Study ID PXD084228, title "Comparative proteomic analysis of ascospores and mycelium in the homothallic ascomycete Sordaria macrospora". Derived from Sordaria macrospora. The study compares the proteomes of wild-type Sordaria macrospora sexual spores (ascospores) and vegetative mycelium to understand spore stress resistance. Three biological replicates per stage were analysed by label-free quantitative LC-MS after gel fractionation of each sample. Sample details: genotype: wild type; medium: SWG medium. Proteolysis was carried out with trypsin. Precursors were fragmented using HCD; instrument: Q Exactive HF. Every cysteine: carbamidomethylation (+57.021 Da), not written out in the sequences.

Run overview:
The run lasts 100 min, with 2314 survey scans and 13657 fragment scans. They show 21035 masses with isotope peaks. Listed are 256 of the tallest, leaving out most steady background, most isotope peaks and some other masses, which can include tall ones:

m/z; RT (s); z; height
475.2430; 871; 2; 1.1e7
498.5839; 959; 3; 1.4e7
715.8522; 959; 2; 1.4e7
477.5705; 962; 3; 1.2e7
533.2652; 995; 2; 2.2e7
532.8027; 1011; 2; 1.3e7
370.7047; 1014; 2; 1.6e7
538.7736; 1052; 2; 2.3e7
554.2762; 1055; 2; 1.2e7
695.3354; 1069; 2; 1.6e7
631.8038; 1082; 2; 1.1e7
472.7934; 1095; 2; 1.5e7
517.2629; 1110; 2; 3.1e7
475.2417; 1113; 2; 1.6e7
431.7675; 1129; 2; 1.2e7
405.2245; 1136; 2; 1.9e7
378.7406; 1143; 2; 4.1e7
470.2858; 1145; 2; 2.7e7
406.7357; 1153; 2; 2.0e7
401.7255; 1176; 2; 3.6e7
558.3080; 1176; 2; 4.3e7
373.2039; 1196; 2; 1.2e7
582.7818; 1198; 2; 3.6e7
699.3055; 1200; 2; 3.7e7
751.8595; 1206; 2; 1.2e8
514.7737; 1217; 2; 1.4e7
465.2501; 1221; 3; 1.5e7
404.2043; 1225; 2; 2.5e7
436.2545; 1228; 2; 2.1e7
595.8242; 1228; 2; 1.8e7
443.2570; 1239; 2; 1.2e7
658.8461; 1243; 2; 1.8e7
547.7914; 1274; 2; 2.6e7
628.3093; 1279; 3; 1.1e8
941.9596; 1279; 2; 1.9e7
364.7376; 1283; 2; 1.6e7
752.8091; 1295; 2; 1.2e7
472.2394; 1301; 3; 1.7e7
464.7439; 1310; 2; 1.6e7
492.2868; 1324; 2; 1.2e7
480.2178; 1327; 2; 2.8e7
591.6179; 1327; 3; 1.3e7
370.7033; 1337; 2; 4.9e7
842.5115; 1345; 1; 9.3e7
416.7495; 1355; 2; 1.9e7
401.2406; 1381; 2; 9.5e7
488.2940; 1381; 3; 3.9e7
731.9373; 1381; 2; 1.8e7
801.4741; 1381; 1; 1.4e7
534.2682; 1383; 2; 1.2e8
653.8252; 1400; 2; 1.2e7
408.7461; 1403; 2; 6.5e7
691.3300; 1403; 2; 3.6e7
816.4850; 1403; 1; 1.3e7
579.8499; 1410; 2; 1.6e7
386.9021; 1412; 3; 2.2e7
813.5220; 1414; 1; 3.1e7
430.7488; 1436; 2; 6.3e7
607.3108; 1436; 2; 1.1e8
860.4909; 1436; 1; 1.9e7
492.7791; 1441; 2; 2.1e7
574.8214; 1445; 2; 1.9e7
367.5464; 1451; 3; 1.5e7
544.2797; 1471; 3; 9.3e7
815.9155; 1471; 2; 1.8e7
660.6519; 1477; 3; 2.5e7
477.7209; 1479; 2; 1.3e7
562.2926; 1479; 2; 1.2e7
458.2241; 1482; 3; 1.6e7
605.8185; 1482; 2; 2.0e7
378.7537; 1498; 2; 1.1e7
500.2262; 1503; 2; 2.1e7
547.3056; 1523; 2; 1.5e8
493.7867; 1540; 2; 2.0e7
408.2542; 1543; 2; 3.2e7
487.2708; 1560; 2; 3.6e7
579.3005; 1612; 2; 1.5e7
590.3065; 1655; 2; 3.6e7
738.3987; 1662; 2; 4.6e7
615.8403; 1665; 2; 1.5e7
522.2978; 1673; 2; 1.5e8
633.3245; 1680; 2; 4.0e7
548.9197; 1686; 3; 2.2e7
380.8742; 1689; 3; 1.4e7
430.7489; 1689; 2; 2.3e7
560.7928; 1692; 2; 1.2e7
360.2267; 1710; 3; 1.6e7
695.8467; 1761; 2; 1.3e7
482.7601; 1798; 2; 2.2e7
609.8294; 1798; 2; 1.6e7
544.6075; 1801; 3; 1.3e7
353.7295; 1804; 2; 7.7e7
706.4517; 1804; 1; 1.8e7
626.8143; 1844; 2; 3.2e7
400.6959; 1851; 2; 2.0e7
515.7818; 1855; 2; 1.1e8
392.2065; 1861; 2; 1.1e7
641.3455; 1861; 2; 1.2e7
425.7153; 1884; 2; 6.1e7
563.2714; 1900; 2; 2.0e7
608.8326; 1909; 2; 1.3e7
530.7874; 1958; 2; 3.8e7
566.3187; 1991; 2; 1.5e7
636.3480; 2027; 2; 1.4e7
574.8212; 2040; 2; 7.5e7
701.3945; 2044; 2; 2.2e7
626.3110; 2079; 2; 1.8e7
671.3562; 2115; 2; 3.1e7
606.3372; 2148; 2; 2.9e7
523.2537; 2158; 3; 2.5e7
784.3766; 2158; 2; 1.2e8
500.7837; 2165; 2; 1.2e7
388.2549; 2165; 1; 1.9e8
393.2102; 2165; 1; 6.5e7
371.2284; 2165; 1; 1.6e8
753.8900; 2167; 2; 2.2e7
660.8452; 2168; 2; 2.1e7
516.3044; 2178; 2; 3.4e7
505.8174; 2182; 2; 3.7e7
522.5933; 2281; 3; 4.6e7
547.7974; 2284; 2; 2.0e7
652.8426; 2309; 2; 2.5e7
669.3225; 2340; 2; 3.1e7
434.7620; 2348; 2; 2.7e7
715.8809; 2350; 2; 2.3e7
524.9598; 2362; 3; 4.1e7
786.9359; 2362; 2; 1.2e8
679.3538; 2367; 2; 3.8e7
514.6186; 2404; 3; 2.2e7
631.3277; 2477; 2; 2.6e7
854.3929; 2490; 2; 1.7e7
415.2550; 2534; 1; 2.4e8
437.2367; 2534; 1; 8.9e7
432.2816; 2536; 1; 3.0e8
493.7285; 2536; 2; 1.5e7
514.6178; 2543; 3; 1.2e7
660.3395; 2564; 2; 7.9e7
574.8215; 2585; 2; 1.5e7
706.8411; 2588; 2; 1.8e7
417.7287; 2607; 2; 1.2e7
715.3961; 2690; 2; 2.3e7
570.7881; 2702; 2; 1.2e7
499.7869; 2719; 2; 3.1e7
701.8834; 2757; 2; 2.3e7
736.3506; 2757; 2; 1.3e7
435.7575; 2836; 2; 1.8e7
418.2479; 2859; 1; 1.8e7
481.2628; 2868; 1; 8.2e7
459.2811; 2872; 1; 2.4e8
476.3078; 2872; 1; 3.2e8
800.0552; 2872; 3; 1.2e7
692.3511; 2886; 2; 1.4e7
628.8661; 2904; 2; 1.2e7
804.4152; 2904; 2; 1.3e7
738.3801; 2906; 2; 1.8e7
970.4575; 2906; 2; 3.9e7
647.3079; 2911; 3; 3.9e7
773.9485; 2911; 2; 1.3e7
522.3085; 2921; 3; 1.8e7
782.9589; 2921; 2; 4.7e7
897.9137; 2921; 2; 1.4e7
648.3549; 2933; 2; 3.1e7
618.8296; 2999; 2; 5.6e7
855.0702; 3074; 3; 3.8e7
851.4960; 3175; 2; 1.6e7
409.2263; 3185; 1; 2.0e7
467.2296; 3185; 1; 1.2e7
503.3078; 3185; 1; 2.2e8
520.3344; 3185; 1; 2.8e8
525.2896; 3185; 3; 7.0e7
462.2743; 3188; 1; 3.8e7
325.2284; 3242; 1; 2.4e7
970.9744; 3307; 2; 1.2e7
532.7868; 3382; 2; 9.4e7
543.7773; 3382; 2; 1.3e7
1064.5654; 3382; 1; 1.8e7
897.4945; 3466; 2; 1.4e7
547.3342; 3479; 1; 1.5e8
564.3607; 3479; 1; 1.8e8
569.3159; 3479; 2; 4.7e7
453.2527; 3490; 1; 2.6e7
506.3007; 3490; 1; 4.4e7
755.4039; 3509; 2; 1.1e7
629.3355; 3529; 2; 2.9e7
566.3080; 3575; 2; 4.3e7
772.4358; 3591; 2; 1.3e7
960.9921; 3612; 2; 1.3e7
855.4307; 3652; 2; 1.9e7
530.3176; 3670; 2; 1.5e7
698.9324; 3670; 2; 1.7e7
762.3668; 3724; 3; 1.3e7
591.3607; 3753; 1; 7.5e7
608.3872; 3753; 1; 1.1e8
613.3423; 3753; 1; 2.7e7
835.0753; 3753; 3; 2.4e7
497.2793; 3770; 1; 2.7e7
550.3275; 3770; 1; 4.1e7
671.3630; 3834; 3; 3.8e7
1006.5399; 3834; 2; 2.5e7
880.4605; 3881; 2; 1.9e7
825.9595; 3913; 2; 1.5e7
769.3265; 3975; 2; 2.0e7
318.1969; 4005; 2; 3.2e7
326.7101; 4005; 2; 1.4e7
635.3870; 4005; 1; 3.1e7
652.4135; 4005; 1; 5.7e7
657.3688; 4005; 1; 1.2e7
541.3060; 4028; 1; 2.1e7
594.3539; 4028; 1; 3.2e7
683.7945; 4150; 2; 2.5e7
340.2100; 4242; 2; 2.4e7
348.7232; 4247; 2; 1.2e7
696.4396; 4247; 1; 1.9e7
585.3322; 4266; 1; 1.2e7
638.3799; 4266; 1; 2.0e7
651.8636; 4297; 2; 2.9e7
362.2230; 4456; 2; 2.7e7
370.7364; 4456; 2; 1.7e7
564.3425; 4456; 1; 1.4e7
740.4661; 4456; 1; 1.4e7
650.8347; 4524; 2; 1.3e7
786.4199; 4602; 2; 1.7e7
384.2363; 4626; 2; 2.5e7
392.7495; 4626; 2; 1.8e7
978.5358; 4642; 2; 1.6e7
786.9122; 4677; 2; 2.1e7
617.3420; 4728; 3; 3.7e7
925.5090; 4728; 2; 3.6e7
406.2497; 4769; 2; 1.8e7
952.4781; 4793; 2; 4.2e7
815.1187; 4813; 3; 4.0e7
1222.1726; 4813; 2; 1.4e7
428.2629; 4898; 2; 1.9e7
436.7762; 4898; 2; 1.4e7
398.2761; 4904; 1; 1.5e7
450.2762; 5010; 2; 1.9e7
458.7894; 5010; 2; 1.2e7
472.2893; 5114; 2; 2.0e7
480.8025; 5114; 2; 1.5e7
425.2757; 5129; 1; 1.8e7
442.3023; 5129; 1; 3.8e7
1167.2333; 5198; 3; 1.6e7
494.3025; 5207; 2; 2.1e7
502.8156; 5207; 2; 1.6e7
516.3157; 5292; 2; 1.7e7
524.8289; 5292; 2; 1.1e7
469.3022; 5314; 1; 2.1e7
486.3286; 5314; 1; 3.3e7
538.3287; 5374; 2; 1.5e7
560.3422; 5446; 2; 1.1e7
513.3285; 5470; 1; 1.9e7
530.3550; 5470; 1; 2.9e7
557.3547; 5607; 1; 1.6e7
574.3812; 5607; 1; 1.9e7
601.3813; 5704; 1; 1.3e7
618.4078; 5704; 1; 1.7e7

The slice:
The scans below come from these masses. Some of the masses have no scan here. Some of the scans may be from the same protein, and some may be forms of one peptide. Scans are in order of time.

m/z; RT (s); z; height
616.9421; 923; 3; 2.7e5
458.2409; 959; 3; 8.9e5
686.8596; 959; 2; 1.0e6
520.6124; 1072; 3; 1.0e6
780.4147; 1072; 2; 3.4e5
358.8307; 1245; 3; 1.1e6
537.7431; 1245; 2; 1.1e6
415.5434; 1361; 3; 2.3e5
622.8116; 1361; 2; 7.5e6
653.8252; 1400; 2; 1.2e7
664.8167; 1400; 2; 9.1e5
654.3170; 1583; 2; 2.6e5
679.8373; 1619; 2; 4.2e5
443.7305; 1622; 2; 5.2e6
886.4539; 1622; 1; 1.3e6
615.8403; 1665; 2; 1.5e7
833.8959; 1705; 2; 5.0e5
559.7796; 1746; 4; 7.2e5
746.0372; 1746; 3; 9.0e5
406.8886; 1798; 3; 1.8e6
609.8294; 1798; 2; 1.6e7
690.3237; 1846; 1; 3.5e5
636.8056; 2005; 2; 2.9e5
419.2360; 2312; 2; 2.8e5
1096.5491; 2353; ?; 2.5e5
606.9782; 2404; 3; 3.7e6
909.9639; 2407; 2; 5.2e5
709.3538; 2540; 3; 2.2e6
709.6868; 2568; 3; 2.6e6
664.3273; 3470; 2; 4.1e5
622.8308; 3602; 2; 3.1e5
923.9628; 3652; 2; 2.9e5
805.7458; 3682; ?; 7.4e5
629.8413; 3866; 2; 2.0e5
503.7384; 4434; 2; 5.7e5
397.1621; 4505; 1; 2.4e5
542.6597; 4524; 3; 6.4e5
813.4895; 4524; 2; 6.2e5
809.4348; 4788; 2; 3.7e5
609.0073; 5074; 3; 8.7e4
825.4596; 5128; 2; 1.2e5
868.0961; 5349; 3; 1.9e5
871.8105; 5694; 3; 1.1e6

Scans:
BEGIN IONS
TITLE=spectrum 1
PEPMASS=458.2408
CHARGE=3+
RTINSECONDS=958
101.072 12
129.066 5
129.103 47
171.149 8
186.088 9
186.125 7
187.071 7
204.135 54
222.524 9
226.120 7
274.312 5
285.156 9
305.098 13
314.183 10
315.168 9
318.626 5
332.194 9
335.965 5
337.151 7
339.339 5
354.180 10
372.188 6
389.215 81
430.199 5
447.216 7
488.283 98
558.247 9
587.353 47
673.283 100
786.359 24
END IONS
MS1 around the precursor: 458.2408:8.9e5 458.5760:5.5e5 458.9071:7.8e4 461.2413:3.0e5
Peak identities:
y2	204.135
y3	332.194
y4	389.215
y5	488.283
y6	587.353
b4	430.199
b5	558.247
b6	673.283
b7	786.359
y1-H2O	129.103
y2-H2O	186.125
y3-H2O	314.183
y3-NH3	315.168
y4-NH3	372.188
b2-H2O	226.120
int GQ	186.088
int GE	187.071
int VGQ	285.156
Q immonium	101.072
Peptide call: KDGEQDLVVGQGK - very strong, 99%

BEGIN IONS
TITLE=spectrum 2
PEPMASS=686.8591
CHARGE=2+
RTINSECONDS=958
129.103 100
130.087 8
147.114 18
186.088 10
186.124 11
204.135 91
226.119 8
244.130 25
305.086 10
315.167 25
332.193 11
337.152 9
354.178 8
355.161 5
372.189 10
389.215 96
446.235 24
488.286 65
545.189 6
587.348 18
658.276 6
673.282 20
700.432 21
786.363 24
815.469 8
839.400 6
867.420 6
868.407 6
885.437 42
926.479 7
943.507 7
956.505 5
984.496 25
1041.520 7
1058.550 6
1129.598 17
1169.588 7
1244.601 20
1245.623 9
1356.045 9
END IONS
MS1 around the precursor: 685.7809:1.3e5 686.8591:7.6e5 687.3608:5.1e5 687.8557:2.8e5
Same neutral mass as scan 1, at another charge and at about the same time. The peaks in common include that scan's b6, b7, y2, y3, y4, y5 and y6.
Peak identities:
y1	147.114
y2	204.135
y3	332.193
y4	389.215
y5	488.286
y6	587.348
y7	700.432
y8	815.469
y9	943.507
y11	1129.598
y12	1244.601
b2	244.130
b6	673.282
b7	786.363
b8	885.437
b9	984.496
b10	1041.520
b11	1169.588
y1-H2O	129.103
y1-NH3	130.087
y2-H2O	186.124
y3-NH3	315.167
y4-NH3	372.189
y9-NH3	926.479
b2-H2O	226.119
b8-H2O	867.420
b8-NH3	868.407
a9	956.505
int GQ	186.088
Peptide call: KDGEQDLVVGQGK - very strong, 99%

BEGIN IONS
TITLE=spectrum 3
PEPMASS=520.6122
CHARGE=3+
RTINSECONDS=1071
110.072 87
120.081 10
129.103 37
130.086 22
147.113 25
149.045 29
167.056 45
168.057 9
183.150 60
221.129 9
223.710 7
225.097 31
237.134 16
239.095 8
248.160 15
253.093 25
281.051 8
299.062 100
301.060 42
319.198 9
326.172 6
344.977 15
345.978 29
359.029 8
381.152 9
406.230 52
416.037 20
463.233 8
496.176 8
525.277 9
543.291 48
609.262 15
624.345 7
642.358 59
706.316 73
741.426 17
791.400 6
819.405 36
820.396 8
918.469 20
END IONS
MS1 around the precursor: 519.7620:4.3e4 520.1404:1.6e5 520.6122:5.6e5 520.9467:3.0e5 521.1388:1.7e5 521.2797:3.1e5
Peak identities:
y1	147.113
y2	248.160
y3	319.198
y4	406.230
y5	543.291
y6	642.358
y7	741.426
b3	326.172
b4	463.233
b7	706.316
b8	819.405
b9	918.469
y1-H2O	129.103
y1-NH3	130.086
y5-H2O	525.277
y6-H2O	624.345
a2	183.150
a8	791.400
int HS	225.097
int VH	237.134
int DH	253.093
int DHGA	381.152
H immonium	110.072
Peptide call: PIDHGADIVVHSATK - very strong, 99%

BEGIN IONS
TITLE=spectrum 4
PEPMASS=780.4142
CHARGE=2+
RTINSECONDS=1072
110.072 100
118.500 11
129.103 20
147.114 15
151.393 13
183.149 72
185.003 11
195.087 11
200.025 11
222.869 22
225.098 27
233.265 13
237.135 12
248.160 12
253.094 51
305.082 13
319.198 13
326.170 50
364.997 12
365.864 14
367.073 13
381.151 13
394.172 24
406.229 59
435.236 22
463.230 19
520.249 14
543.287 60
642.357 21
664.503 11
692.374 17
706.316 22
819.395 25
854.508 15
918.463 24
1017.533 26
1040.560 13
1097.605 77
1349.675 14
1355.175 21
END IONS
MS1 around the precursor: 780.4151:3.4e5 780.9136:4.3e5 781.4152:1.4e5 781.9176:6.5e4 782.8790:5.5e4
The same neutral mass as scan 3, at another charge and at about the same time. Recurring here: that scan's b8, b9, y1, y2, y3, y4, y5 and y6.
Peak identities:
y1	147.114
y2	248.160
y3	319.198
y4	406.229
y5	543.287
y6	642.357
y8	854.508
y10	1040.560
y11	1097.605
y13	1349.675
b3	326.170
b4	463.230
b5	520.249
b7	706.316
b8	819.395
b9	918.463
b10	1017.533
y1-H2O	129.103
a2	183.149
a4	435.236
int HG	195.087
int HS	225.098
int VH	237.135
int DH	253.094
int DHGA	381.151
H immonium	110.072
Peptide call: PIDHGADIVVHSATK - very strong, 99%

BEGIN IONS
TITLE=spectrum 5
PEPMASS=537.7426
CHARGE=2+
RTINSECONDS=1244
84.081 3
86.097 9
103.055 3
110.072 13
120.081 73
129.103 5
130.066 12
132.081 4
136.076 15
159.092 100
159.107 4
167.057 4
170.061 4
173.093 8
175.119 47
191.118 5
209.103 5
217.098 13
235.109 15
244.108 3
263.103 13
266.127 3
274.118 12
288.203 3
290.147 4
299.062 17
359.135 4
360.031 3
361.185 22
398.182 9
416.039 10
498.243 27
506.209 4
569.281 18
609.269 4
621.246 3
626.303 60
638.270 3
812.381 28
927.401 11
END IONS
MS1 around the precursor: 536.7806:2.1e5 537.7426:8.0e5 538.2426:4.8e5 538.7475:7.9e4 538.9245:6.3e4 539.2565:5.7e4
Peak identities:
y1	175.119
y2	290.147
y3	361.185
y4	498.243
y5	569.281
y6	626.303
y7	812.381
y8	927.401
b2	263.103
b4	506.209
y7-NH3^2	398.182
a2	235.109
int AH	209.103
int WG	244.108
int GAH	266.127
int DWG	359.135
H immonium	110.072
F immonium	120.081
W immonium	159.092
Peptide call: FDWGAHADR - very strong, 99%

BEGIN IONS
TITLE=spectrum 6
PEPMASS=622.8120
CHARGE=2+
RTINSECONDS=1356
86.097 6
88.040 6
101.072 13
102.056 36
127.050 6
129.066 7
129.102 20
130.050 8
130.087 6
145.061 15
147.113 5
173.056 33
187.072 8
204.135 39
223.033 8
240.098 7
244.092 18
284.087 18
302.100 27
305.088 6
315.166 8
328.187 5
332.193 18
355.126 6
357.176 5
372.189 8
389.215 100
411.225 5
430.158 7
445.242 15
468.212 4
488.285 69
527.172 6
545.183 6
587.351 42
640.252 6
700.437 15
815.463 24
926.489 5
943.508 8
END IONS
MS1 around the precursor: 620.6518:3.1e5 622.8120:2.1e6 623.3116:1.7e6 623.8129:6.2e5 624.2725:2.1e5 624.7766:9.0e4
Compared with scan 1, the neutral mass is about 128.09 Da lighter. The peaks in common include that scan's y2, y3, y4, y5 and y6. Shifted by that mass: scan 1's b4 to 302.100 (b3 here), b5 to 430.158 (b4 here), b6 to 545.183 (b5 here).
Peak identities:
y1	147.113
y2	204.135
y3	332.193
y4	389.215
y5	488.285
y6	587.351
y7	700.437
y8	815.463
b2	173.056
b3	302.100
b4	430.158
b5	545.183
y1-H2O	129.102
y1-NH3	130.087
y3-NH3	315.166
y4-NH3	372.189
y9-NH3	926.489
b3-H2O	284.087
b5-H2O	527.172
a1	88.040
a2	145.061
int GE	187.072
int QD	244.092
int DLV	328.187
int QDL	357.176
L/I immonium	86.097
Q immonium	101.072
E immonium	102.056
Peptide call: DGEQDLVVGQGK - very strong, 99%

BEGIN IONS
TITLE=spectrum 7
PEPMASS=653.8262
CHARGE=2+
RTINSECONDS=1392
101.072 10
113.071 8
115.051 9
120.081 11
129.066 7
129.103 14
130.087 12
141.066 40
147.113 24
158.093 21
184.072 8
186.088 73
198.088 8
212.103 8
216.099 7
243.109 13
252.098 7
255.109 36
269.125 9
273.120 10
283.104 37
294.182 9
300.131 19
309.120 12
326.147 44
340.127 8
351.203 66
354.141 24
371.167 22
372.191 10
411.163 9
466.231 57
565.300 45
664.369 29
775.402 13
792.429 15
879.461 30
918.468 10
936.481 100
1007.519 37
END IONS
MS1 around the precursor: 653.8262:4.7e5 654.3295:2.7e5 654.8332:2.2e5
Peak identities:
y1	147.113
y2	294.182
y3	351.203
y4	466.231
y5	565.300
y6	664.369
y7	792.429
y8	879.461
y9	936.481
y10	1007.519
b2	115.051
b3	186.088
b4	300.131
b5	371.167
y1-H2O	129.103
y1-NH3	130.087
y7-NH3	775.402
y9-H2O	918.468
b4-NH3	283.104
b5-NH3	354.141
b6-NH3	411.163
a3	158.093
int GA	129.066
int SQ-H2O	198.088
int SQ	216.099
int GAN	243.109
int GSQ-H2O	255.109
int GSQ	273.120
int GSQV	372.191
Q immonium	101.072
F immonium	120.081
Peptide call: GGANAGSQVVDGFK - very strong, 99%

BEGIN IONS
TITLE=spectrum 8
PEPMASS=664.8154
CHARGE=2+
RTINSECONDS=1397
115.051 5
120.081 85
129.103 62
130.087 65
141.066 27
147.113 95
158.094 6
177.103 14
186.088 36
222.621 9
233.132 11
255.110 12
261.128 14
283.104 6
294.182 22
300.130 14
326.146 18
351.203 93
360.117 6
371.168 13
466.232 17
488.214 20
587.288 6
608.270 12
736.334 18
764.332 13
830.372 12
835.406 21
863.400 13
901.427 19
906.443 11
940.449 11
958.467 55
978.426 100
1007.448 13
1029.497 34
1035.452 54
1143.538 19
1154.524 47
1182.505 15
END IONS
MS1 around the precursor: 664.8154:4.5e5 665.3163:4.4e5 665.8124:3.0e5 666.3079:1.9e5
Relative to scan 7, the neutral mass is about 21.98 Da heavier. The peaks in common include that scan's b2, b3, b4, b5, y1, y2 and y3. Shifted by that mass: scan 7's y4 to 488.214, y5 to 587.288, y8 to 901.427, y9 to 958.467, y10 to 1029.497.
Peak identities:
y1	147.113
y2	294.182
y3	351.203
y4	488.214
y5	587.288
y8	901.427
y9	958.467
y10	1029.497
y11	1143.538
b2	115.051
b3	186.088
b4	300.130
b5	371.168
b11	978.426
b12	1035.452
b13	1182.505
y1-H2O	129.103
y1-NH3	130.087
y9-H2O	940.449
b4-NH3	283.104
a3	158.094
a12	1007.448
a13	1154.524
F immonium	120.081
Peptide call: GGANAGSQVVDGFK + a sodium ion in place of a proton (+21.982 Da) (site open) - strong, 90%

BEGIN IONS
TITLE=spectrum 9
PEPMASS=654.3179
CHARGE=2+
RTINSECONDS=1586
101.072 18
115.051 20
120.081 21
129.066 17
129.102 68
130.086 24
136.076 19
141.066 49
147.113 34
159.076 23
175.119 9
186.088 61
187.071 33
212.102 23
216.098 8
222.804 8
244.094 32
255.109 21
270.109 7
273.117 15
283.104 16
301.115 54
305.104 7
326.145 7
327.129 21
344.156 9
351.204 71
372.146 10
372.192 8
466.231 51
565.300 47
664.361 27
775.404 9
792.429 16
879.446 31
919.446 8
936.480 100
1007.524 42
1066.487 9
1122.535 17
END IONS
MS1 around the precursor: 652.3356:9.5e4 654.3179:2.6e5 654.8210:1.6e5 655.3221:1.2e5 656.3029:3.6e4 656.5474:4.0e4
Against scan 7, this peptide measures about 0.98 Da heavier. The peaks in common include that scan's y1, y3, y4, y5, y6, y7, y9 and y10. Moved by the same mass: that scan's b4 to 301.115.
Peak identities:
y1	147.113
y3	351.204
y4	466.231
y5	565.300
y6	664.361
y7	792.429
y9	936.480
y10	1007.524
y11	1122.535
b2	115.051
b3	186.088
b4	301.115
y1-H2O	129.102
y1-NH3	130.086
y7-NH3	775.404
y9-NH3	919.446
b4-H2O	283.104
int GA	129.066
int AN[Deamidated]-CO	159.076
int AN[Deamidated]	187.071
int SQ	216.098
int GAN[Deamidated]	244.094
int AGSQ	344.156
Q immonium	101.072
F immonium	120.081
Peptide call: GGAN[Deamidated]AGSQVVDGFK - very strong, 99%

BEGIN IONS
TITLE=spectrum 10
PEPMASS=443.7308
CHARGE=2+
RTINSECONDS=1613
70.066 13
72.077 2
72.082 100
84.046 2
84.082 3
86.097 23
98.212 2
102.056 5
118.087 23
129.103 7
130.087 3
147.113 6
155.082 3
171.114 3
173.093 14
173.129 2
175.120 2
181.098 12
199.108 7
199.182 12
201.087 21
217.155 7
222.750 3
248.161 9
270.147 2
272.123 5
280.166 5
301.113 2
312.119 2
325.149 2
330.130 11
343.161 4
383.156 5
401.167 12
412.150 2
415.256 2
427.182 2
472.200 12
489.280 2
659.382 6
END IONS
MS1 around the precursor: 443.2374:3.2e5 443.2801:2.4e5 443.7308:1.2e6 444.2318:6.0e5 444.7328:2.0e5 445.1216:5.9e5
Peak identities:
y1	118.087
y2	217.155
y4	415.256
b2	201.087
b3	330.130
b4	401.167
b5	472.200
b3-H2O	312.119
b4-H2O	383.156
a2	173.093
int PT-CO	171.114
int PT-H2O	181.098
int PT	199.108
int APT	270.147
int EAA	272.123
P immonium	70.066
V immonium	72.082
E-H2O immonium	84.046
E immonium	102.056
Peptide call: AEEAAPTVV - very strong, 99%

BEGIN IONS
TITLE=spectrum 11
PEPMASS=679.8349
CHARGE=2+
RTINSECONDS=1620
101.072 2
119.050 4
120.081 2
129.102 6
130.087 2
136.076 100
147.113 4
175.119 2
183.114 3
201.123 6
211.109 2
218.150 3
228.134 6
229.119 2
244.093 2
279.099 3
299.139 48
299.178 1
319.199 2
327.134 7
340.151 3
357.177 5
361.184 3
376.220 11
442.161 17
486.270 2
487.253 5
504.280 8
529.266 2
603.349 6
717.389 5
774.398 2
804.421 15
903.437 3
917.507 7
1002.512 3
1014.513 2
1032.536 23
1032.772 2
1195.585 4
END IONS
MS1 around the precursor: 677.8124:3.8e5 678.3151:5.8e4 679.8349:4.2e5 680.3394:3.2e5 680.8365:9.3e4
Peak identities:
y1	147.113
y2	218.150
y3	319.199
y4	376.220
y5	504.280
y6	603.349
y7	717.389
y8	804.421
y9	917.507
y10	1032.536
y11	1195.585
b2	327.134
b3	442.161
y1-H2O	129.102
y1-NH3	130.087
y2-NH3	201.123
y5-H2O	486.270
y5-NH3	487.253
y10-H2O	1014.513
a2	299.139
int VQ	228.134
int DL	229.119
int YD	279.099
Q immonium	101.072
Y immonium	136.076
Peptide call: YYDLSNVQGTAK - very strong, 99%

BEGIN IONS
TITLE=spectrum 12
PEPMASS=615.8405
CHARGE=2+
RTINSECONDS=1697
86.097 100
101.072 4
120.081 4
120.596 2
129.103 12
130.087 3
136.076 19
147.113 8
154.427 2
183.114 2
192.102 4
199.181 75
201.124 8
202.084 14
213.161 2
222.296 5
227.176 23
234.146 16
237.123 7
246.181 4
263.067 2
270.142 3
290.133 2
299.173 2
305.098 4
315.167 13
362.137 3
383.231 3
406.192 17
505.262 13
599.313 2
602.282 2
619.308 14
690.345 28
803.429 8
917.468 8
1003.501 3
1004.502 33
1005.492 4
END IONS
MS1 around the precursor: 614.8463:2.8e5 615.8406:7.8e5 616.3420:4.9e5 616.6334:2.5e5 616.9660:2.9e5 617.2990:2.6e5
Peak identities:
y1	147.113
y2	234.146
y4	406.192
y5	505.262
y6	619.308
y7	690.345
y8	803.429
y9	917.468
y10	1004.502
b2	227.176
y1-H2O	129.103
y1-NH3	130.087
y6-NH3	602.282
a2	199.181
int IS-H2O	183.114
int IS	201.124
int SN	202.084
int NLA	299.173
int ISN	315.167
L/I immonium	86.097
Peptide call: LISNLANVGDSK - very strong, 99%

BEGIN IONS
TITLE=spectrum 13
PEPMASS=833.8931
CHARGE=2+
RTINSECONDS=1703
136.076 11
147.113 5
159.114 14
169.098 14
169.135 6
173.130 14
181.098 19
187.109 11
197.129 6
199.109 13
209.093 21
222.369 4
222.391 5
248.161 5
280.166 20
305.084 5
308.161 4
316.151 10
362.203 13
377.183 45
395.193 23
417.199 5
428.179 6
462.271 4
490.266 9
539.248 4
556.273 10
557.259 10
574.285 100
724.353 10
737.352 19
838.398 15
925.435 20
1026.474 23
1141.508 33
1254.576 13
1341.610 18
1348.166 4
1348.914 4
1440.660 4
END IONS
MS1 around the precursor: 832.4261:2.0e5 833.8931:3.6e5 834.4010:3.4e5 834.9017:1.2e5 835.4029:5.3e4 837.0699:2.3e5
Peak identities:
y1	147.113
y2	248.161
y3	362.203
y5	574.285
y6	737.352
y7	838.398
y8	925.435
y9	1026.474
y10	1141.508
y11	1254.576
y12	1341.610
y13	1440.660
y5-H2O	556.273
y5-NH3	557.259
b2-H2O	209.093
b3-H2O	308.161
b4-H2O	395.193
b7-H2O	724.353
a2	199.109
int VS-CO	159.114
int VS-H2O	169.098
int PV-CO	169.135
int VS	187.109
int PV	197.129
int SLD	316.151
int SLDT	417.199
int PDNT	428.179
Y immonium	136.076
Peptide call: EPVSLDTSTYPDNTK - very strong, 99%

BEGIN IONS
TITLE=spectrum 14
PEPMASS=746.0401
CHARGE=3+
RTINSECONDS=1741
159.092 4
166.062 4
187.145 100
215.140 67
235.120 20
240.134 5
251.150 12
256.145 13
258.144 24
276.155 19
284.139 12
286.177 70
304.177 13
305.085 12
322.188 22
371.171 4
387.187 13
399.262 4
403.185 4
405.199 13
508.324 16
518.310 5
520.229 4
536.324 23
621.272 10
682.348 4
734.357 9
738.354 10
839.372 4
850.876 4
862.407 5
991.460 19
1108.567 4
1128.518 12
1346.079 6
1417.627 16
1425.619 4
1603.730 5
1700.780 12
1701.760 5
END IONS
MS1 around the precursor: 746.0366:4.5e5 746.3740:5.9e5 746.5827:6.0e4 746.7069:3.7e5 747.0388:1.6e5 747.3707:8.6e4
Peak identities:
y2	276.155
y3	405.199
y4	520.229
y5	621.272
y6	734.357
y7	862.407
y8	991.460
y9	1128.518
y13	1603.730
y14	1700.780
b2	215.140
b3	286.177
b4	399.262
b5	536.324
b10	1108.567
y2-H2O	258.144
y3-H2O	387.187
b5-H2O	518.310
a2	187.145
a5	508.324
int HP	235.120
int IH	251.150
int PW-CO	256.145
int PW	284.139
int AIH	322.188
int PWS	371.171
W immonium	159.092
Peptide call: TLAIHPWSTTHEQLTDEEK - very strong, 99%

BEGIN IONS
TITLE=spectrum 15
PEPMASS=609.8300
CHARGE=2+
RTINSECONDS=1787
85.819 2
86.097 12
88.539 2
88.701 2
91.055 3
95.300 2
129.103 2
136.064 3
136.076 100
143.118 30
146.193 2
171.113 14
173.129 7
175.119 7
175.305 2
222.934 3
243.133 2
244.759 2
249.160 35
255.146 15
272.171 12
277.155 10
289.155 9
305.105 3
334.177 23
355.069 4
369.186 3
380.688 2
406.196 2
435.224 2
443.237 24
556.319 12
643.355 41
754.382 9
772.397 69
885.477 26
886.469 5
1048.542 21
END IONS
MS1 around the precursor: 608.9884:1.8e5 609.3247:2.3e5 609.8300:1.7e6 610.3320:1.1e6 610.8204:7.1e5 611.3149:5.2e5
Peak identities:
y1	175.119
y2	272.171
y4	443.237
y5	556.319
y6	643.355
y7	772.397
y8	885.477
y9	1048.542
b2	171.113
b3	334.177
y2-NH3	255.146
y3-NH3	369.186
y7-H2O	754.382
a2	143.118
int IE	243.133
int YI-CO	249.160
int YI	277.155
int YIE	406.196
L/I immonium	86.097
Y immonium	136.076
Peptide call: AVYIESIGNPR - very strong, 99%

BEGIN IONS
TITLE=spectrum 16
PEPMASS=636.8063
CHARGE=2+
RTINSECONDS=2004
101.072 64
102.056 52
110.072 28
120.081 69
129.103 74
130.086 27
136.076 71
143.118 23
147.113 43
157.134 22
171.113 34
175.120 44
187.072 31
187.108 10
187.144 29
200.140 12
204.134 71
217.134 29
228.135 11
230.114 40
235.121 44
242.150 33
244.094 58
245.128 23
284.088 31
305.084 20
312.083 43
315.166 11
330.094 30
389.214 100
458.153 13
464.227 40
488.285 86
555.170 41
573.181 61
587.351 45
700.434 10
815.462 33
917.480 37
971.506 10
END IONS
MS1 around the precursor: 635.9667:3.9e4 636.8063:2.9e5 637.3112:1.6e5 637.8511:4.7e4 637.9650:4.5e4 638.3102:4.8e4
Relative to scan 6, this peptide measures about 27.99 Da heavier. Recurring here: that scan's y1, y2, y4, y5, y6, y7 and y8. Moved by the same mass: scan 6's b3 to 330.094, b4 to 458.153, b5 to 573.181.
Peak identities:
y1	147.113
y2	204.134
y4	389.214
y5	488.285
y6	587.351
y7	700.434
y8	815.462
b3	330.094
b4	458.153
b5	573.181
y1-H2O	129.103
y1-NH3	130.086
y2-NH3	187.108
y3-NH3	315.166
b3-H2O	312.083
b5-H2O	555.170
int GE	187.072
int QD	244.094
Q immonium	101.072
E immonium	102.056
Peptide call: [Formyl]-DGEQDLVVGQGK - strong, 85%

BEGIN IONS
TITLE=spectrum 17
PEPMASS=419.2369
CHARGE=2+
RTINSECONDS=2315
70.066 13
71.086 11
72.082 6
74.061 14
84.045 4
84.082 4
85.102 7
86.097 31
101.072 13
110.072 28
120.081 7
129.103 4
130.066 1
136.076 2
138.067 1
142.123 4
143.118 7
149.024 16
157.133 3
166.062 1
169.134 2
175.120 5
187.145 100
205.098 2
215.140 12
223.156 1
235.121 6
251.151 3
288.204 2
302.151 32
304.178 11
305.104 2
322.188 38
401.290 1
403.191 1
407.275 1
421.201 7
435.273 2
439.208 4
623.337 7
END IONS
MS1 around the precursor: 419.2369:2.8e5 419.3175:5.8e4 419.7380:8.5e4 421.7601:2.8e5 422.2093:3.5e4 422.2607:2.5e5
Peak identities:
y1	205.098
y2	302.151
y3	439.208
y5	623.337
b2	215.140
y3-H2O	421.201
a1	74.061
a2	187.145
int IH-CO	223.156
int HP	235.121
int IH	251.151
int AIH	322.188
int LAIH	435.273
P immonium	70.066
L/I immonium	86.097
H immonium	110.072
Peptide call: TLAIHPW - strong, 90%

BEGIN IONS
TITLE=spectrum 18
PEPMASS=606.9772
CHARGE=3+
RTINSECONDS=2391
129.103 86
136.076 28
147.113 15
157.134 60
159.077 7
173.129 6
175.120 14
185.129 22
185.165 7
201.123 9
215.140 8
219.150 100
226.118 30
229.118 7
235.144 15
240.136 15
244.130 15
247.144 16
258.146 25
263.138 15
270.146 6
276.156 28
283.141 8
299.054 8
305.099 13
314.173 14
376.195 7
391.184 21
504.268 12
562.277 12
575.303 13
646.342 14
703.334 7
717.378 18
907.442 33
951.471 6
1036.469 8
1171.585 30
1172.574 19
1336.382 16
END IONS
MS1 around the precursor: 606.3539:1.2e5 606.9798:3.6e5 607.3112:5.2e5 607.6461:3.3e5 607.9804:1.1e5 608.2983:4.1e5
Peak identities:
y1	147.113
y2	276.156
y3	391.184
y4	504.268
y5	575.303
y6	646.342
y7	717.378
y11	1171.585
b2	247.144
y1-H2O	129.103
y2-H2O	258.146
a2	219.150
Peptide call: FVTGDKPEDLAAAIDEK - very strong, 99%

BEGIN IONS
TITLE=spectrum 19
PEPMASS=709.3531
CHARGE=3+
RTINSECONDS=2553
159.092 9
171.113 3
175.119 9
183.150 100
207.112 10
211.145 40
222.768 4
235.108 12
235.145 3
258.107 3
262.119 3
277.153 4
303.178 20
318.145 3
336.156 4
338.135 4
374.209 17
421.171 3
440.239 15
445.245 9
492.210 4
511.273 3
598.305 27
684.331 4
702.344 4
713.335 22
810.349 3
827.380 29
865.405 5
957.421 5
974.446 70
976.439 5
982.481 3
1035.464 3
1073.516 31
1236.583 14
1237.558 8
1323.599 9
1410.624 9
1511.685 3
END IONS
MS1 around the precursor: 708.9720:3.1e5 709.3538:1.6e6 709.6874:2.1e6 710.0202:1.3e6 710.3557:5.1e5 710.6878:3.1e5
Peak identities:
y1	175.119
y3	303.178
y4	440.239
y5	511.273
y6	598.305
y7	713.335
y8	827.380
y9	974.446
y10	1073.516
y11	1236.583
y12	1323.599
y13	1410.624
y14	1511.685
b2	171.113
y8-NH3	810.349
y9-NH3	957.421
int PI-CO	183.150
int YA-CO	207.112
int PI	211.145
int YA	235.108
int FN	262.119
int IY	277.153
int YAT-H2O	318.145
int YAT	336.156
int SSY	338.135
int PIY	374.209
int PIYA	445.245
Peptide call: AVPIYATSSYVFNDSAHGAR - very strong, 99%

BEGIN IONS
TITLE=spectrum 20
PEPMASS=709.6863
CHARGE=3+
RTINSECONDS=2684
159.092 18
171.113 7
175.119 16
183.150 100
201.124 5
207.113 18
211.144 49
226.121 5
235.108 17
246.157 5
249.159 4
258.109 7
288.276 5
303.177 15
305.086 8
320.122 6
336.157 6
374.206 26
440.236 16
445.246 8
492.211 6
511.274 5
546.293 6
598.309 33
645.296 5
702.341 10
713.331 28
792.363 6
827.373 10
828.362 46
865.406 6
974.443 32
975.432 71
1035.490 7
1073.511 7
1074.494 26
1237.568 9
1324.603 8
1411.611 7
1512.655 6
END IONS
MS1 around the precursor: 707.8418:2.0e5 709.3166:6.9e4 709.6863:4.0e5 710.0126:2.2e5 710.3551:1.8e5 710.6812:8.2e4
Relative to scan 19, this peptide measures about 1.00 Da heavier. The peaks in common include scan 19's b2, y1, y3, y4, y5, y6 and y7. Moved by the same mass: that scan's y8 to 828.362, y9 to 975.432, y10 to 1074.494, y11 to 1237.568, y12 to 1324.603.
Peak identities:
y1	175.119
y2	246.157
y3	303.177
y4	440.236
y5	511.274
y6	598.309
y7	713.331
y8	828.362
y9	975.432
y10	1074.494
y11	1237.568
y12	1324.603
y13	1411.611
y14	1512.655
y15^2	792.363
b2	171.113
int PI-CO	183.150
int YA-CO	207.113
int PI	211.144
int YA	235.108
int YAT	336.157
int PIY	374.206
int PIYA	445.246
int PIYAT	546.293
Peptide call: AVPIYATSSYVFN[Deamidated]DSAHGAR - strong, 90%

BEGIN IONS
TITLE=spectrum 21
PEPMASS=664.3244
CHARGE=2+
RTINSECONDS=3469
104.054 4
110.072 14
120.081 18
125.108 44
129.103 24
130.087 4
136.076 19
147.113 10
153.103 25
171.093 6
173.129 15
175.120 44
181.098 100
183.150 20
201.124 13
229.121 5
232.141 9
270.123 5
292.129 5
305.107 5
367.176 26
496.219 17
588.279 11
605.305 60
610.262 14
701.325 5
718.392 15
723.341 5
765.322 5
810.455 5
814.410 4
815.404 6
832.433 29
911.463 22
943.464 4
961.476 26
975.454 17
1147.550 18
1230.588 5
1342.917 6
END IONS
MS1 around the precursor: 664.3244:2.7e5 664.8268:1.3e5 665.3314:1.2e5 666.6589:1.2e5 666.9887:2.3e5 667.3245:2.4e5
Peak identities: nothing assigned
Peptide call: unknown

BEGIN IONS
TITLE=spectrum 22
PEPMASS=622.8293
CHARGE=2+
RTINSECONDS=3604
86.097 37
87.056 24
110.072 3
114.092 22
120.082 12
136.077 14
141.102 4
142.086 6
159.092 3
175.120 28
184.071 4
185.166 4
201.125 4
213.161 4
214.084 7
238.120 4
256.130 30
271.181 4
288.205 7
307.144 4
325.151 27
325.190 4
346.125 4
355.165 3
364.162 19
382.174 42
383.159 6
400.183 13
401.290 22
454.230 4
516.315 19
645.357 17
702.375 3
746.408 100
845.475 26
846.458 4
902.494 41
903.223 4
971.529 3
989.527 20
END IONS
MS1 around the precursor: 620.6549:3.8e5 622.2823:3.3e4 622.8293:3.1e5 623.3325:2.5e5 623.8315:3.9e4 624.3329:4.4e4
Peak identities:
y1	175.120
y2	288.205
y3	401.290
y4	516.315
y5	645.357
y6	746.408
y7	845.475
y8	902.494
y9	989.527
b1	142.086
b2	256.130
b4	400.183
y2-NH3	271.181
b2-H2O	238.120
b3-H2O	325.151
b4-H2O	382.174
b4-NH3	383.159
a1	114.092
int VT	201.125
int TED	346.125
L/I immonium	86.097
N immonium	87.056
Peptide call: [Formyl]-INSGVTEDLIR - strong, 90%

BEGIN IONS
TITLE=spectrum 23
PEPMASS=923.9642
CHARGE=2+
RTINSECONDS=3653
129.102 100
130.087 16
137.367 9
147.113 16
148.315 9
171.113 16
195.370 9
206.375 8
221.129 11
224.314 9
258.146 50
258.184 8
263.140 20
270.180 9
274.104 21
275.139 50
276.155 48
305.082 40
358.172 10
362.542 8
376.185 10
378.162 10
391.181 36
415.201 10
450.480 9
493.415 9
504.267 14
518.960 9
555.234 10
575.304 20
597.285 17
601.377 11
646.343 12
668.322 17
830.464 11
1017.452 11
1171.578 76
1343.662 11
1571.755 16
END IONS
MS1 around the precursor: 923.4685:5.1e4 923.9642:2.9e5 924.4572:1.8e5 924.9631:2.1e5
Against scan 18, the neutral mass is about 28.00 Da heavier. The peaks in common include that scan's y1, y2, y3, y4, y5, y6 and y11.
Peak identities:
y1	147.113
y2	276.155
y3	391.181
y4	504.267
y5	575.304
y6	646.343
y8	830.464
y11	1171.578
b2	275.139
b3	376.185
b9	1017.452
b13	1343.662
b15	1571.755
y1-H2O	129.102
y1-NH3	130.087
y2-H2O	258.146
b3-H2O	358.172
b4-H2O	415.201
int TGD	274.104
int PEDLAA	597.285
Peptide call: [Formyl]-FVTGDKPEDLAAAIDEK - strong, 85%

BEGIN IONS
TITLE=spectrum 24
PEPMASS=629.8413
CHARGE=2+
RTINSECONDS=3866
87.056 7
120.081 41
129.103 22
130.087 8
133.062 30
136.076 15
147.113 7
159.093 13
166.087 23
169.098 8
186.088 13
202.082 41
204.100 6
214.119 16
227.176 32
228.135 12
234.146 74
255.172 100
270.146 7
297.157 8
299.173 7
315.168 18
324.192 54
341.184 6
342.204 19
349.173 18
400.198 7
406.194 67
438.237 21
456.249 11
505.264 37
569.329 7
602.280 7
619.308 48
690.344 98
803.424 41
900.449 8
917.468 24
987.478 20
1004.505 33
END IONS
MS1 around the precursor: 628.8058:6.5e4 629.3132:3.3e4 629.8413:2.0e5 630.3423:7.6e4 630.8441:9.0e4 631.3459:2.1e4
Relative to scan 12, this peptide measures about 28.00 Da heavier. The peaks in common include that scan's y2, y4, y5, y6, y7, y8, y9 and y10. Shifted by that mass: scan 12's b2 to 255.172.
Peak identities:
y1	147.113
y2	234.146
y3	349.173
y4	406.194
y5	505.264
y6	619.308
y7	690.344
y8	803.424
y9	917.468
y10	1004.505
b2	255.172
b3	342.204
b4	456.249
b5	569.329
y1-H2O	129.103
y1-NH3	130.087
y6-NH3	602.280
y9-NH3	900.449
y10-NH3	987.478
b3-H2O	324.192
b4-H2O	438.237
a2	227.176
int AN	186.088
int SN	202.082
int NV	214.119
int NL	228.135
int ISN-H2O	297.157
int NLA	299.173
int ISN	315.168
N immonium	87.056
Peptide call: [Formyl]-LISNLANVGDSK - strong, 90%

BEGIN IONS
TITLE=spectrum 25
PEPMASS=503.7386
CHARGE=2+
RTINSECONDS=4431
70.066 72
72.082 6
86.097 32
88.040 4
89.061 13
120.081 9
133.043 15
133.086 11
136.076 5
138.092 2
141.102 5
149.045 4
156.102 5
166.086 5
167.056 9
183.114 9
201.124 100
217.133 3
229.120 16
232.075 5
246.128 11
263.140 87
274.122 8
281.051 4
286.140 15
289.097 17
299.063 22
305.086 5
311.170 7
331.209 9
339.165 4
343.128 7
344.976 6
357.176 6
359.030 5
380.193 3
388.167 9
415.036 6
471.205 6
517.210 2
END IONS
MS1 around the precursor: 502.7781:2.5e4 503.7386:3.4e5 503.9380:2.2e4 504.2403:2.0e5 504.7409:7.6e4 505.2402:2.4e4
Peak identities:
y1	166.086
y2	263.140
b2	229.120
b3	286.140
b4	357.176
b5	517.210
b4-H2O	339.165
a1	88.040
a2	201.124
int AC	232.075
int CL-CO	246.128
int CL	274.122
int GAC	289.097
int CLN	388.167
P immonium	70.066
L/I immonium	86.097
F immonium	120.081
C(cam) immonium	133.043
Peptide call: DLGACLNPF - very strong, 99%

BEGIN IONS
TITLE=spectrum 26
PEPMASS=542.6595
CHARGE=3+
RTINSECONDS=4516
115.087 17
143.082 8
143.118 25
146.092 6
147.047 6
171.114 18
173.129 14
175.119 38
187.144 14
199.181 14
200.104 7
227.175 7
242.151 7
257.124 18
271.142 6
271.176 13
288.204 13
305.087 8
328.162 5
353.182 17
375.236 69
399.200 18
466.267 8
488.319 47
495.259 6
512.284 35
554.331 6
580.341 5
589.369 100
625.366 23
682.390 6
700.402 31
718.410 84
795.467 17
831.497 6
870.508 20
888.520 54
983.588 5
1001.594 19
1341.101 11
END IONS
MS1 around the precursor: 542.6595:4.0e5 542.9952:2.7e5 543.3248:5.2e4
Peak identities:
y1	175.119
y2	288.204
y3	375.236
y4	488.319
y5	589.369
y6	718.410
y7	831.497
y8	888.520
y9	1001.594
b2	143.082
b3	271.142
b4	399.200
b5	512.284
b6	625.366
b8	795.467
y2-NH3	271.176
y6-H2O	700.402
y8-H2O	870.508
y9-H2O	983.588
b5-NH3	495.259
a2	115.087
int LG-CO	143.118
int LG	171.114
int LL-CO	199.181
int AQ	200.104
int LL	227.175
int QL	242.151
int QQ	257.124
int AQQ	328.162
Peptide call: AAQQLLLGLETLSLR - very strong, 99%

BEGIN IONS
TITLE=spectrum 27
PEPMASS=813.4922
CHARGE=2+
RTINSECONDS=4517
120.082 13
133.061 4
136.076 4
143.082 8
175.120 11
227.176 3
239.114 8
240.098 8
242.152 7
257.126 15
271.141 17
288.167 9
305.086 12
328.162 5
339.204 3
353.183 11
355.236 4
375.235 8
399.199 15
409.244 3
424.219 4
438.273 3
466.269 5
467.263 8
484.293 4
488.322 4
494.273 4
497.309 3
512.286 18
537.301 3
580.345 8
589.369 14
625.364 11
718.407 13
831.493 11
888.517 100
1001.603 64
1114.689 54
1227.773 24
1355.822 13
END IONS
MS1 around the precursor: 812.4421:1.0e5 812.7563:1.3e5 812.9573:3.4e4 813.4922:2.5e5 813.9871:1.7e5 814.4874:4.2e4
The same neutral mass as scan 26, at another charge and at about the same time. Shared peaks include scan 26's y1, y3, y4, y5, y6, y7, y8 and y9.
Peak identities:
y1	175.120
y3	375.235
y4	488.322
y5	589.369
y6	718.407
y7	831.493
y8	888.517
y9	1001.603
y10	1114.689
y11	1227.773
y12	1355.822
b2	143.082
b3	271.141
b4	399.199
b5	512.286
b6	625.364
b5-H2O	494.273
a5	484.293
int LL	227.176
int QL	242.152
int QQ	257.126
int AQQ	328.162
int QLL	355.236
Peptide call: AAQQLLLGLETLSLR - very strong, 99%

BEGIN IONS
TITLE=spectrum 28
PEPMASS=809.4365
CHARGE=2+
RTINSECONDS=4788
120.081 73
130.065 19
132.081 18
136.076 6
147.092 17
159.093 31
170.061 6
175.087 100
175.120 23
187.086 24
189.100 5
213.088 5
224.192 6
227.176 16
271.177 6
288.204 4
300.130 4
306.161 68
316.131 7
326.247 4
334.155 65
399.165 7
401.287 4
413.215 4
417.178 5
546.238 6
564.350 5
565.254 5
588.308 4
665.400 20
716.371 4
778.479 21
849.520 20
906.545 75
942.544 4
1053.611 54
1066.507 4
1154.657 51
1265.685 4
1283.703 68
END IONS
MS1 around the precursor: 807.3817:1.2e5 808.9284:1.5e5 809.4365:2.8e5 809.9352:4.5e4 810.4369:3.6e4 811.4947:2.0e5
Peak identities:
y1	175.120
y2	288.204
y3	401.287
y4	564.350
y5	665.400
y6	778.479
y7	849.520
y8	906.545
y9	1053.611
y10	1154.657
y11	1283.703
b2	334.155
y2-NH3	271.177
y11-H2O	1265.685
b4-H2O	546.238
a2	306.161
int II	227.176
int WE	316.131
int WET-H2O	399.165
int WET	417.178
F immonium	120.081
Y immonium	136.076
W immonium	159.093
Peptide call: FWETFGAITYIIR isolated at M+1 - very strong, 99%

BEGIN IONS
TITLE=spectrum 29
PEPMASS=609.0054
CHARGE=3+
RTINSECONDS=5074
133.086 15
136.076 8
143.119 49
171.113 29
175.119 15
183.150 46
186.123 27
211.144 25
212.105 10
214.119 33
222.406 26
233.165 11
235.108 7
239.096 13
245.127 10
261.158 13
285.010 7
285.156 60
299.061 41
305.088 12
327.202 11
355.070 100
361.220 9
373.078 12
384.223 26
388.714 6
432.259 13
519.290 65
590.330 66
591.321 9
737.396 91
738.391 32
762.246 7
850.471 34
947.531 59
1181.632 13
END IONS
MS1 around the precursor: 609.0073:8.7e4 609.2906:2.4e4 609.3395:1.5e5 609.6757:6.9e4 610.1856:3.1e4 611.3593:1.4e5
Peak identities:
y1	175.119
y3	361.220
y4	432.259
y5	519.290
y6	590.330
y7	737.396
y8	850.471
y9	947.531
y11	1181.632
y11^2	591.321
b2	171.113
b3	285.156
b4	384.223
y2-NH3	245.127
a2	143.119
int PL-CO	183.150
int VN-CO	186.123
int PL	211.144
int VN	214.119
int LF-CO	233.165
int FS	235.108
int LF	261.158
int NVL	327.202
Peptide call: AVNVLFSFPLFASAVSR - very strong, 99%

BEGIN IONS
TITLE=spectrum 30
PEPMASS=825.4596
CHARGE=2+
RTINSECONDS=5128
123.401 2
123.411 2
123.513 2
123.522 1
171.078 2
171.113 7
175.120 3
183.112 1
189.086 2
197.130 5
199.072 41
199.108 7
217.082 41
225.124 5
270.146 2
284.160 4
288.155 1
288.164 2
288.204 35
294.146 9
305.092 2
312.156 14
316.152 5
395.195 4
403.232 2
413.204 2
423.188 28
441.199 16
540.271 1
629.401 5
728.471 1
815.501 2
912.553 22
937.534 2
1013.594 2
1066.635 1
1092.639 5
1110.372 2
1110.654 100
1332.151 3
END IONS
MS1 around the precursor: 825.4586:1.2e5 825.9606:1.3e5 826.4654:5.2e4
Peak identities:
y1	175.120
y2	288.204
y3	403.232
y5	629.401
y6	728.471
y7	815.501
y8	912.553
y9	1013.594
y10	1110.654
b2	225.124
b3	312.156
b4	441.199
b5	540.271
y10-H2O	1092.639
b3-H2O	294.146
b4-H2O	423.188
a2	197.130
a3	284.160
a4	413.204
int PT-CO	171.113
int SE-CO	189.086
int SE-H2O	199.072
int PT	199.108
int SE	217.082
int SEV	316.152
Peptide call: [Gln->pyro-Glu]-QLSEVPTPSVILDLR - very strong, 99%

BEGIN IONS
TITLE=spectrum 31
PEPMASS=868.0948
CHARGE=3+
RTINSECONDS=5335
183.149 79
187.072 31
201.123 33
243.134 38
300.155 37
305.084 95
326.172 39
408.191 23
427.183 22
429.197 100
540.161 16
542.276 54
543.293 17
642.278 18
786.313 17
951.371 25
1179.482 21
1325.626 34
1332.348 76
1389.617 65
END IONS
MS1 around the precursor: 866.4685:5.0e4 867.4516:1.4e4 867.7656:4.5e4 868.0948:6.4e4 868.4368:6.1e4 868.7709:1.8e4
Peak identities: nothing assigned
Peptide call: unidentified

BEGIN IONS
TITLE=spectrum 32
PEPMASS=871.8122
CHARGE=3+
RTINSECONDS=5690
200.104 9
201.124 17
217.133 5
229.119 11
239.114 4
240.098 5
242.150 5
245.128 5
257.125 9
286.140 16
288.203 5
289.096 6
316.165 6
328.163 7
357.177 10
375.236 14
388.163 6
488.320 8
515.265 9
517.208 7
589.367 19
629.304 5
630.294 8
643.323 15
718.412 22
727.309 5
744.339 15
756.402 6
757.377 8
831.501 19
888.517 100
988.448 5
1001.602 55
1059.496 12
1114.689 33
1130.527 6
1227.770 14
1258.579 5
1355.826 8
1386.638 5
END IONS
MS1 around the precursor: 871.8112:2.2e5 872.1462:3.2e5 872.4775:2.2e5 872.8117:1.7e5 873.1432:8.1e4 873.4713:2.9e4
Against scan 27, the neutral mass is about 987.44 Da heavier. Shared peaks include that scan's y5, y6, y7, y8, y9, y10, y11 and y12. Moved by the same mass: that scan's b2 to 1130.527 (b11 here), b3 to 1258.579 (b12 here), b4 to 1386.638 (b13 here).
Peak identities:
y2	288.203
y3	375.236
y4	488.320
y5	589.367
y6	718.412
y7	831.501
y8	888.517
y9	1001.602
y10	1114.689
y11	1227.770
y12	1355.826
b2	229.119
b3	286.140
b4	357.177
b5	517.208
b6	630.294
b7	744.339
b9	988.448
b10	1059.496
b11	1130.527
b12	1258.579
b13	1386.638
b7-NH3	727.309
a2	201.124
int AQ	200.104
int PF-CO	217.133
int QL	242.150
int PF	245.128
int QQ	257.125
int GAC	289.096
int PFA	316.165
int AQQ	328.163
int CLN	388.163
int PFAAQ	515.265
int PFAAQQ	643.323
Peptide call: DLGACLNPFAAQQLLLGLETLSLR - very strong, 99%

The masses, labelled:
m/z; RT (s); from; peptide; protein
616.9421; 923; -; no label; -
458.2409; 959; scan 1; KDGEQDLVVGQGK; O-acetylhomoserine aminocarboxypropyltransferase (A0A8S8ZSU4)
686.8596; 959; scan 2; KDGEQDLVVGQGK; O-acetylhomoserine aminocarboxypropyltransferase (A0A8S8ZSU4)
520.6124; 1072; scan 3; PIDHGADIVVHSATK; O-acetylhomoserine aminocarboxypropyltransferase (A0A8S8ZSU4)
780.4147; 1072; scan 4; PIDHGADIVVHSATK; O-acetylhomoserine aminocarboxypropyltransferase (A0A8S8ZSU4)
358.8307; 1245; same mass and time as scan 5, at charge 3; FDWGAHADR; O-acetylhomoserine aminocarboxypropyltransferase (A0A8S8ZSU4)
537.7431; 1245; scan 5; FDWGAHADR; O-acetylhomoserine aminocarboxypropyltransferase (A0A8S8ZSU4)
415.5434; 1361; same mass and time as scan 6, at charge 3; DGEQDLVVGQGK; O-acetylhomoserine aminocarboxypropyltransferase (A0A8S8ZSU4)
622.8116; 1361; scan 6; DGEQDLVVGQGK; O-acetylhomoserine aminocarboxypropyltransferase (A0A8S8ZSU4)
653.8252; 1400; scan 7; GGANAGSQVVDGFK; O-acetylhomoserine aminocarboxypropyltransferase (A0A8S8ZSU4)
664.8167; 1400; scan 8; GGANAGSQVVDGFK plus a sodium ion in place of a proton (+21.982 Da), site not determined; O-acetylhomoserine aminocarboxypropyltransferase (A0A8S8ZSU4)
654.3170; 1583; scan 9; GGAN[Deamidated]AGSQVVDGFK; O-acetylhomoserine aminocarboxypropyltransferase (A0A8S8ZSU4)
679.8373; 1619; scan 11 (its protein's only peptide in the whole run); YYDLSNVQGTAK; ANP1 protein (A0A8S9A0N7) (rests on one peptide)
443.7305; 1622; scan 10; AEEAAPTVV; O-acetylhomoserine aminocarboxypropyltransferase (A0A8S8ZSU4)
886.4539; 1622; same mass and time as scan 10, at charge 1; AEEAAPTVV; O-acetylhomoserine aminocarboxypropyltransferase (A0A8S8ZSU4)
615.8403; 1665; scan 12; LISNLANVGDSK; O-acetylhomoserine aminocarboxypropyltransferase (A0A8S8ZSU4)
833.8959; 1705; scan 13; EPVSLDTSTYPDNTK; D-serine dehydratase-like domain-containing protein (A0A8S8ZMR6)
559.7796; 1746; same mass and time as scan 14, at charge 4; TLAIHPWSTTHEQLTDEEK; O-acetylhomoserine aminocarboxypropyltransferase (A0A8S8ZSU4)
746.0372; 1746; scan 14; TLAIHPWSTTHEQLTDEEK; O-acetylhomoserine aminocarboxypropyltransferase (A0A8S8ZSU4)
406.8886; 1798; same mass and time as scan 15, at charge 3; AVYIESIGNPR; O-acetylhomoserine aminocarboxypropyltransferase (A0A8S8ZSU4)
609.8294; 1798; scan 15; AVYIESIGNPR; O-acetylhomoserine aminocarboxypropyltransferase (A0A8S8ZSU4)
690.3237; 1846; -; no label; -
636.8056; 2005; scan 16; [Formyl]-DGEQDLVVGQGK; O-acetylhomoserine aminocarboxypropyltransferase (A0A8S8ZSU4)
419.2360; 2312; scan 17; TLAIHPW; O-acetylhomoserine aminocarboxypropyltransferase (A0A8S8ZSU4)
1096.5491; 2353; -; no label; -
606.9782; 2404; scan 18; FVTGDKPEDLAAAIDEK; O-acetylhomoserine aminocarboxypropyltransferase (A0A8S8ZSU4)
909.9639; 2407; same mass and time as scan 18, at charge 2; FVTGDKPEDLAAAIDEK; O-acetylhomoserine aminocarboxypropyltransferase (A0A8S8ZSU4)
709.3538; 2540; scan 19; AVPIYATSSYVFNDSAHGAR; O-acetylhomoserine aminocarboxypropyltransferase (A0A8S8ZSU4)
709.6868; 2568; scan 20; AVPIYATSSYVFN[Deamidated]DSAHGAR; O-acetylhomoserine aminocarboxypropyltransferase (A0A8S8ZSU4)
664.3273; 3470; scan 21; no label; -
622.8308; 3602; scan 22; [Formyl]-INSGVTEDLIR; O-acetylhomoserine aminocarboxypropyltransferase (A0A8S8ZSU4)
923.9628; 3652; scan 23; [Formyl]-FVTGDKPEDLAAAIDEK; O-acetylhomoserine aminocarboxypropyltransferase (A0A8S8ZSU4)
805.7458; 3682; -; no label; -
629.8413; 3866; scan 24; [Formyl]-LISNLANVGDSK; O-acetylhomoserine aminocarboxypropyltransferase (A0A8S8ZSU4)
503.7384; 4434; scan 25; DLGACLNPF; O-acetylhomoserine aminocarboxypropyltransferase (A0A8S8ZSU4)
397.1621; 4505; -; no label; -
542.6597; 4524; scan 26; AAQQLLLGLETLSLR; O-acetylhomoserine aminocarboxypropyltransferase (A0A8S8ZSU4)
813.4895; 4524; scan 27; AAQQLLLGLETLSLR; O-acetylhomoserine aminocarboxypropyltransferase (A0A8S8ZSU4)
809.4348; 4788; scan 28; FWETFGAITYIIR isolated at M+1; O-acetylhomoserine aminocarboxypropyltransferase (A0A8S8ZSU4)
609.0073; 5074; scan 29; AVNVLFSFPLFASAVSR; D-serine dehydratase-like domain-containing protein (A0A8S8ZMR6)
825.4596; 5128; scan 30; [Gln->pyro-Glu]-QLSEVPTPSVILDLR; D-serine dehydratase-like domain-containing protein (A0A8S8ZMR6)
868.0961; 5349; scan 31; no label; -
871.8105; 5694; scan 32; DLGACLNPFAAQQLLLGLETLSLR; O-acetylhomoserine aminocarboxypropyltransferase (A0A8S8ZSU4)

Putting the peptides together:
- Scans 1, 2, 3, 4, 5, 6, 7, 8, 9, 10, 12, 14, 15, 16, 17, 18, 19, 20, 22, 23, 24, 25, 26, 27, 28 and 32: 17 peptides of O-acetylhomoserine aminocarboxypropyltransferase (SMACR_02379, A0A8S8ZSU4). These scans cover residues 24-43, 129-145, 148-158, 193-207, 226-234, 250-262, 270-293, 349-404 and 433-454 of its 454 residues.
- Scans 13, 29 and 30: 3 peptides of D-serine dehydratase-like domain-containing protein (SMACR_05804, A0A8S8ZMR6). These scans cover residues 29-43, 114-130 and 373-387 of its 500 residues.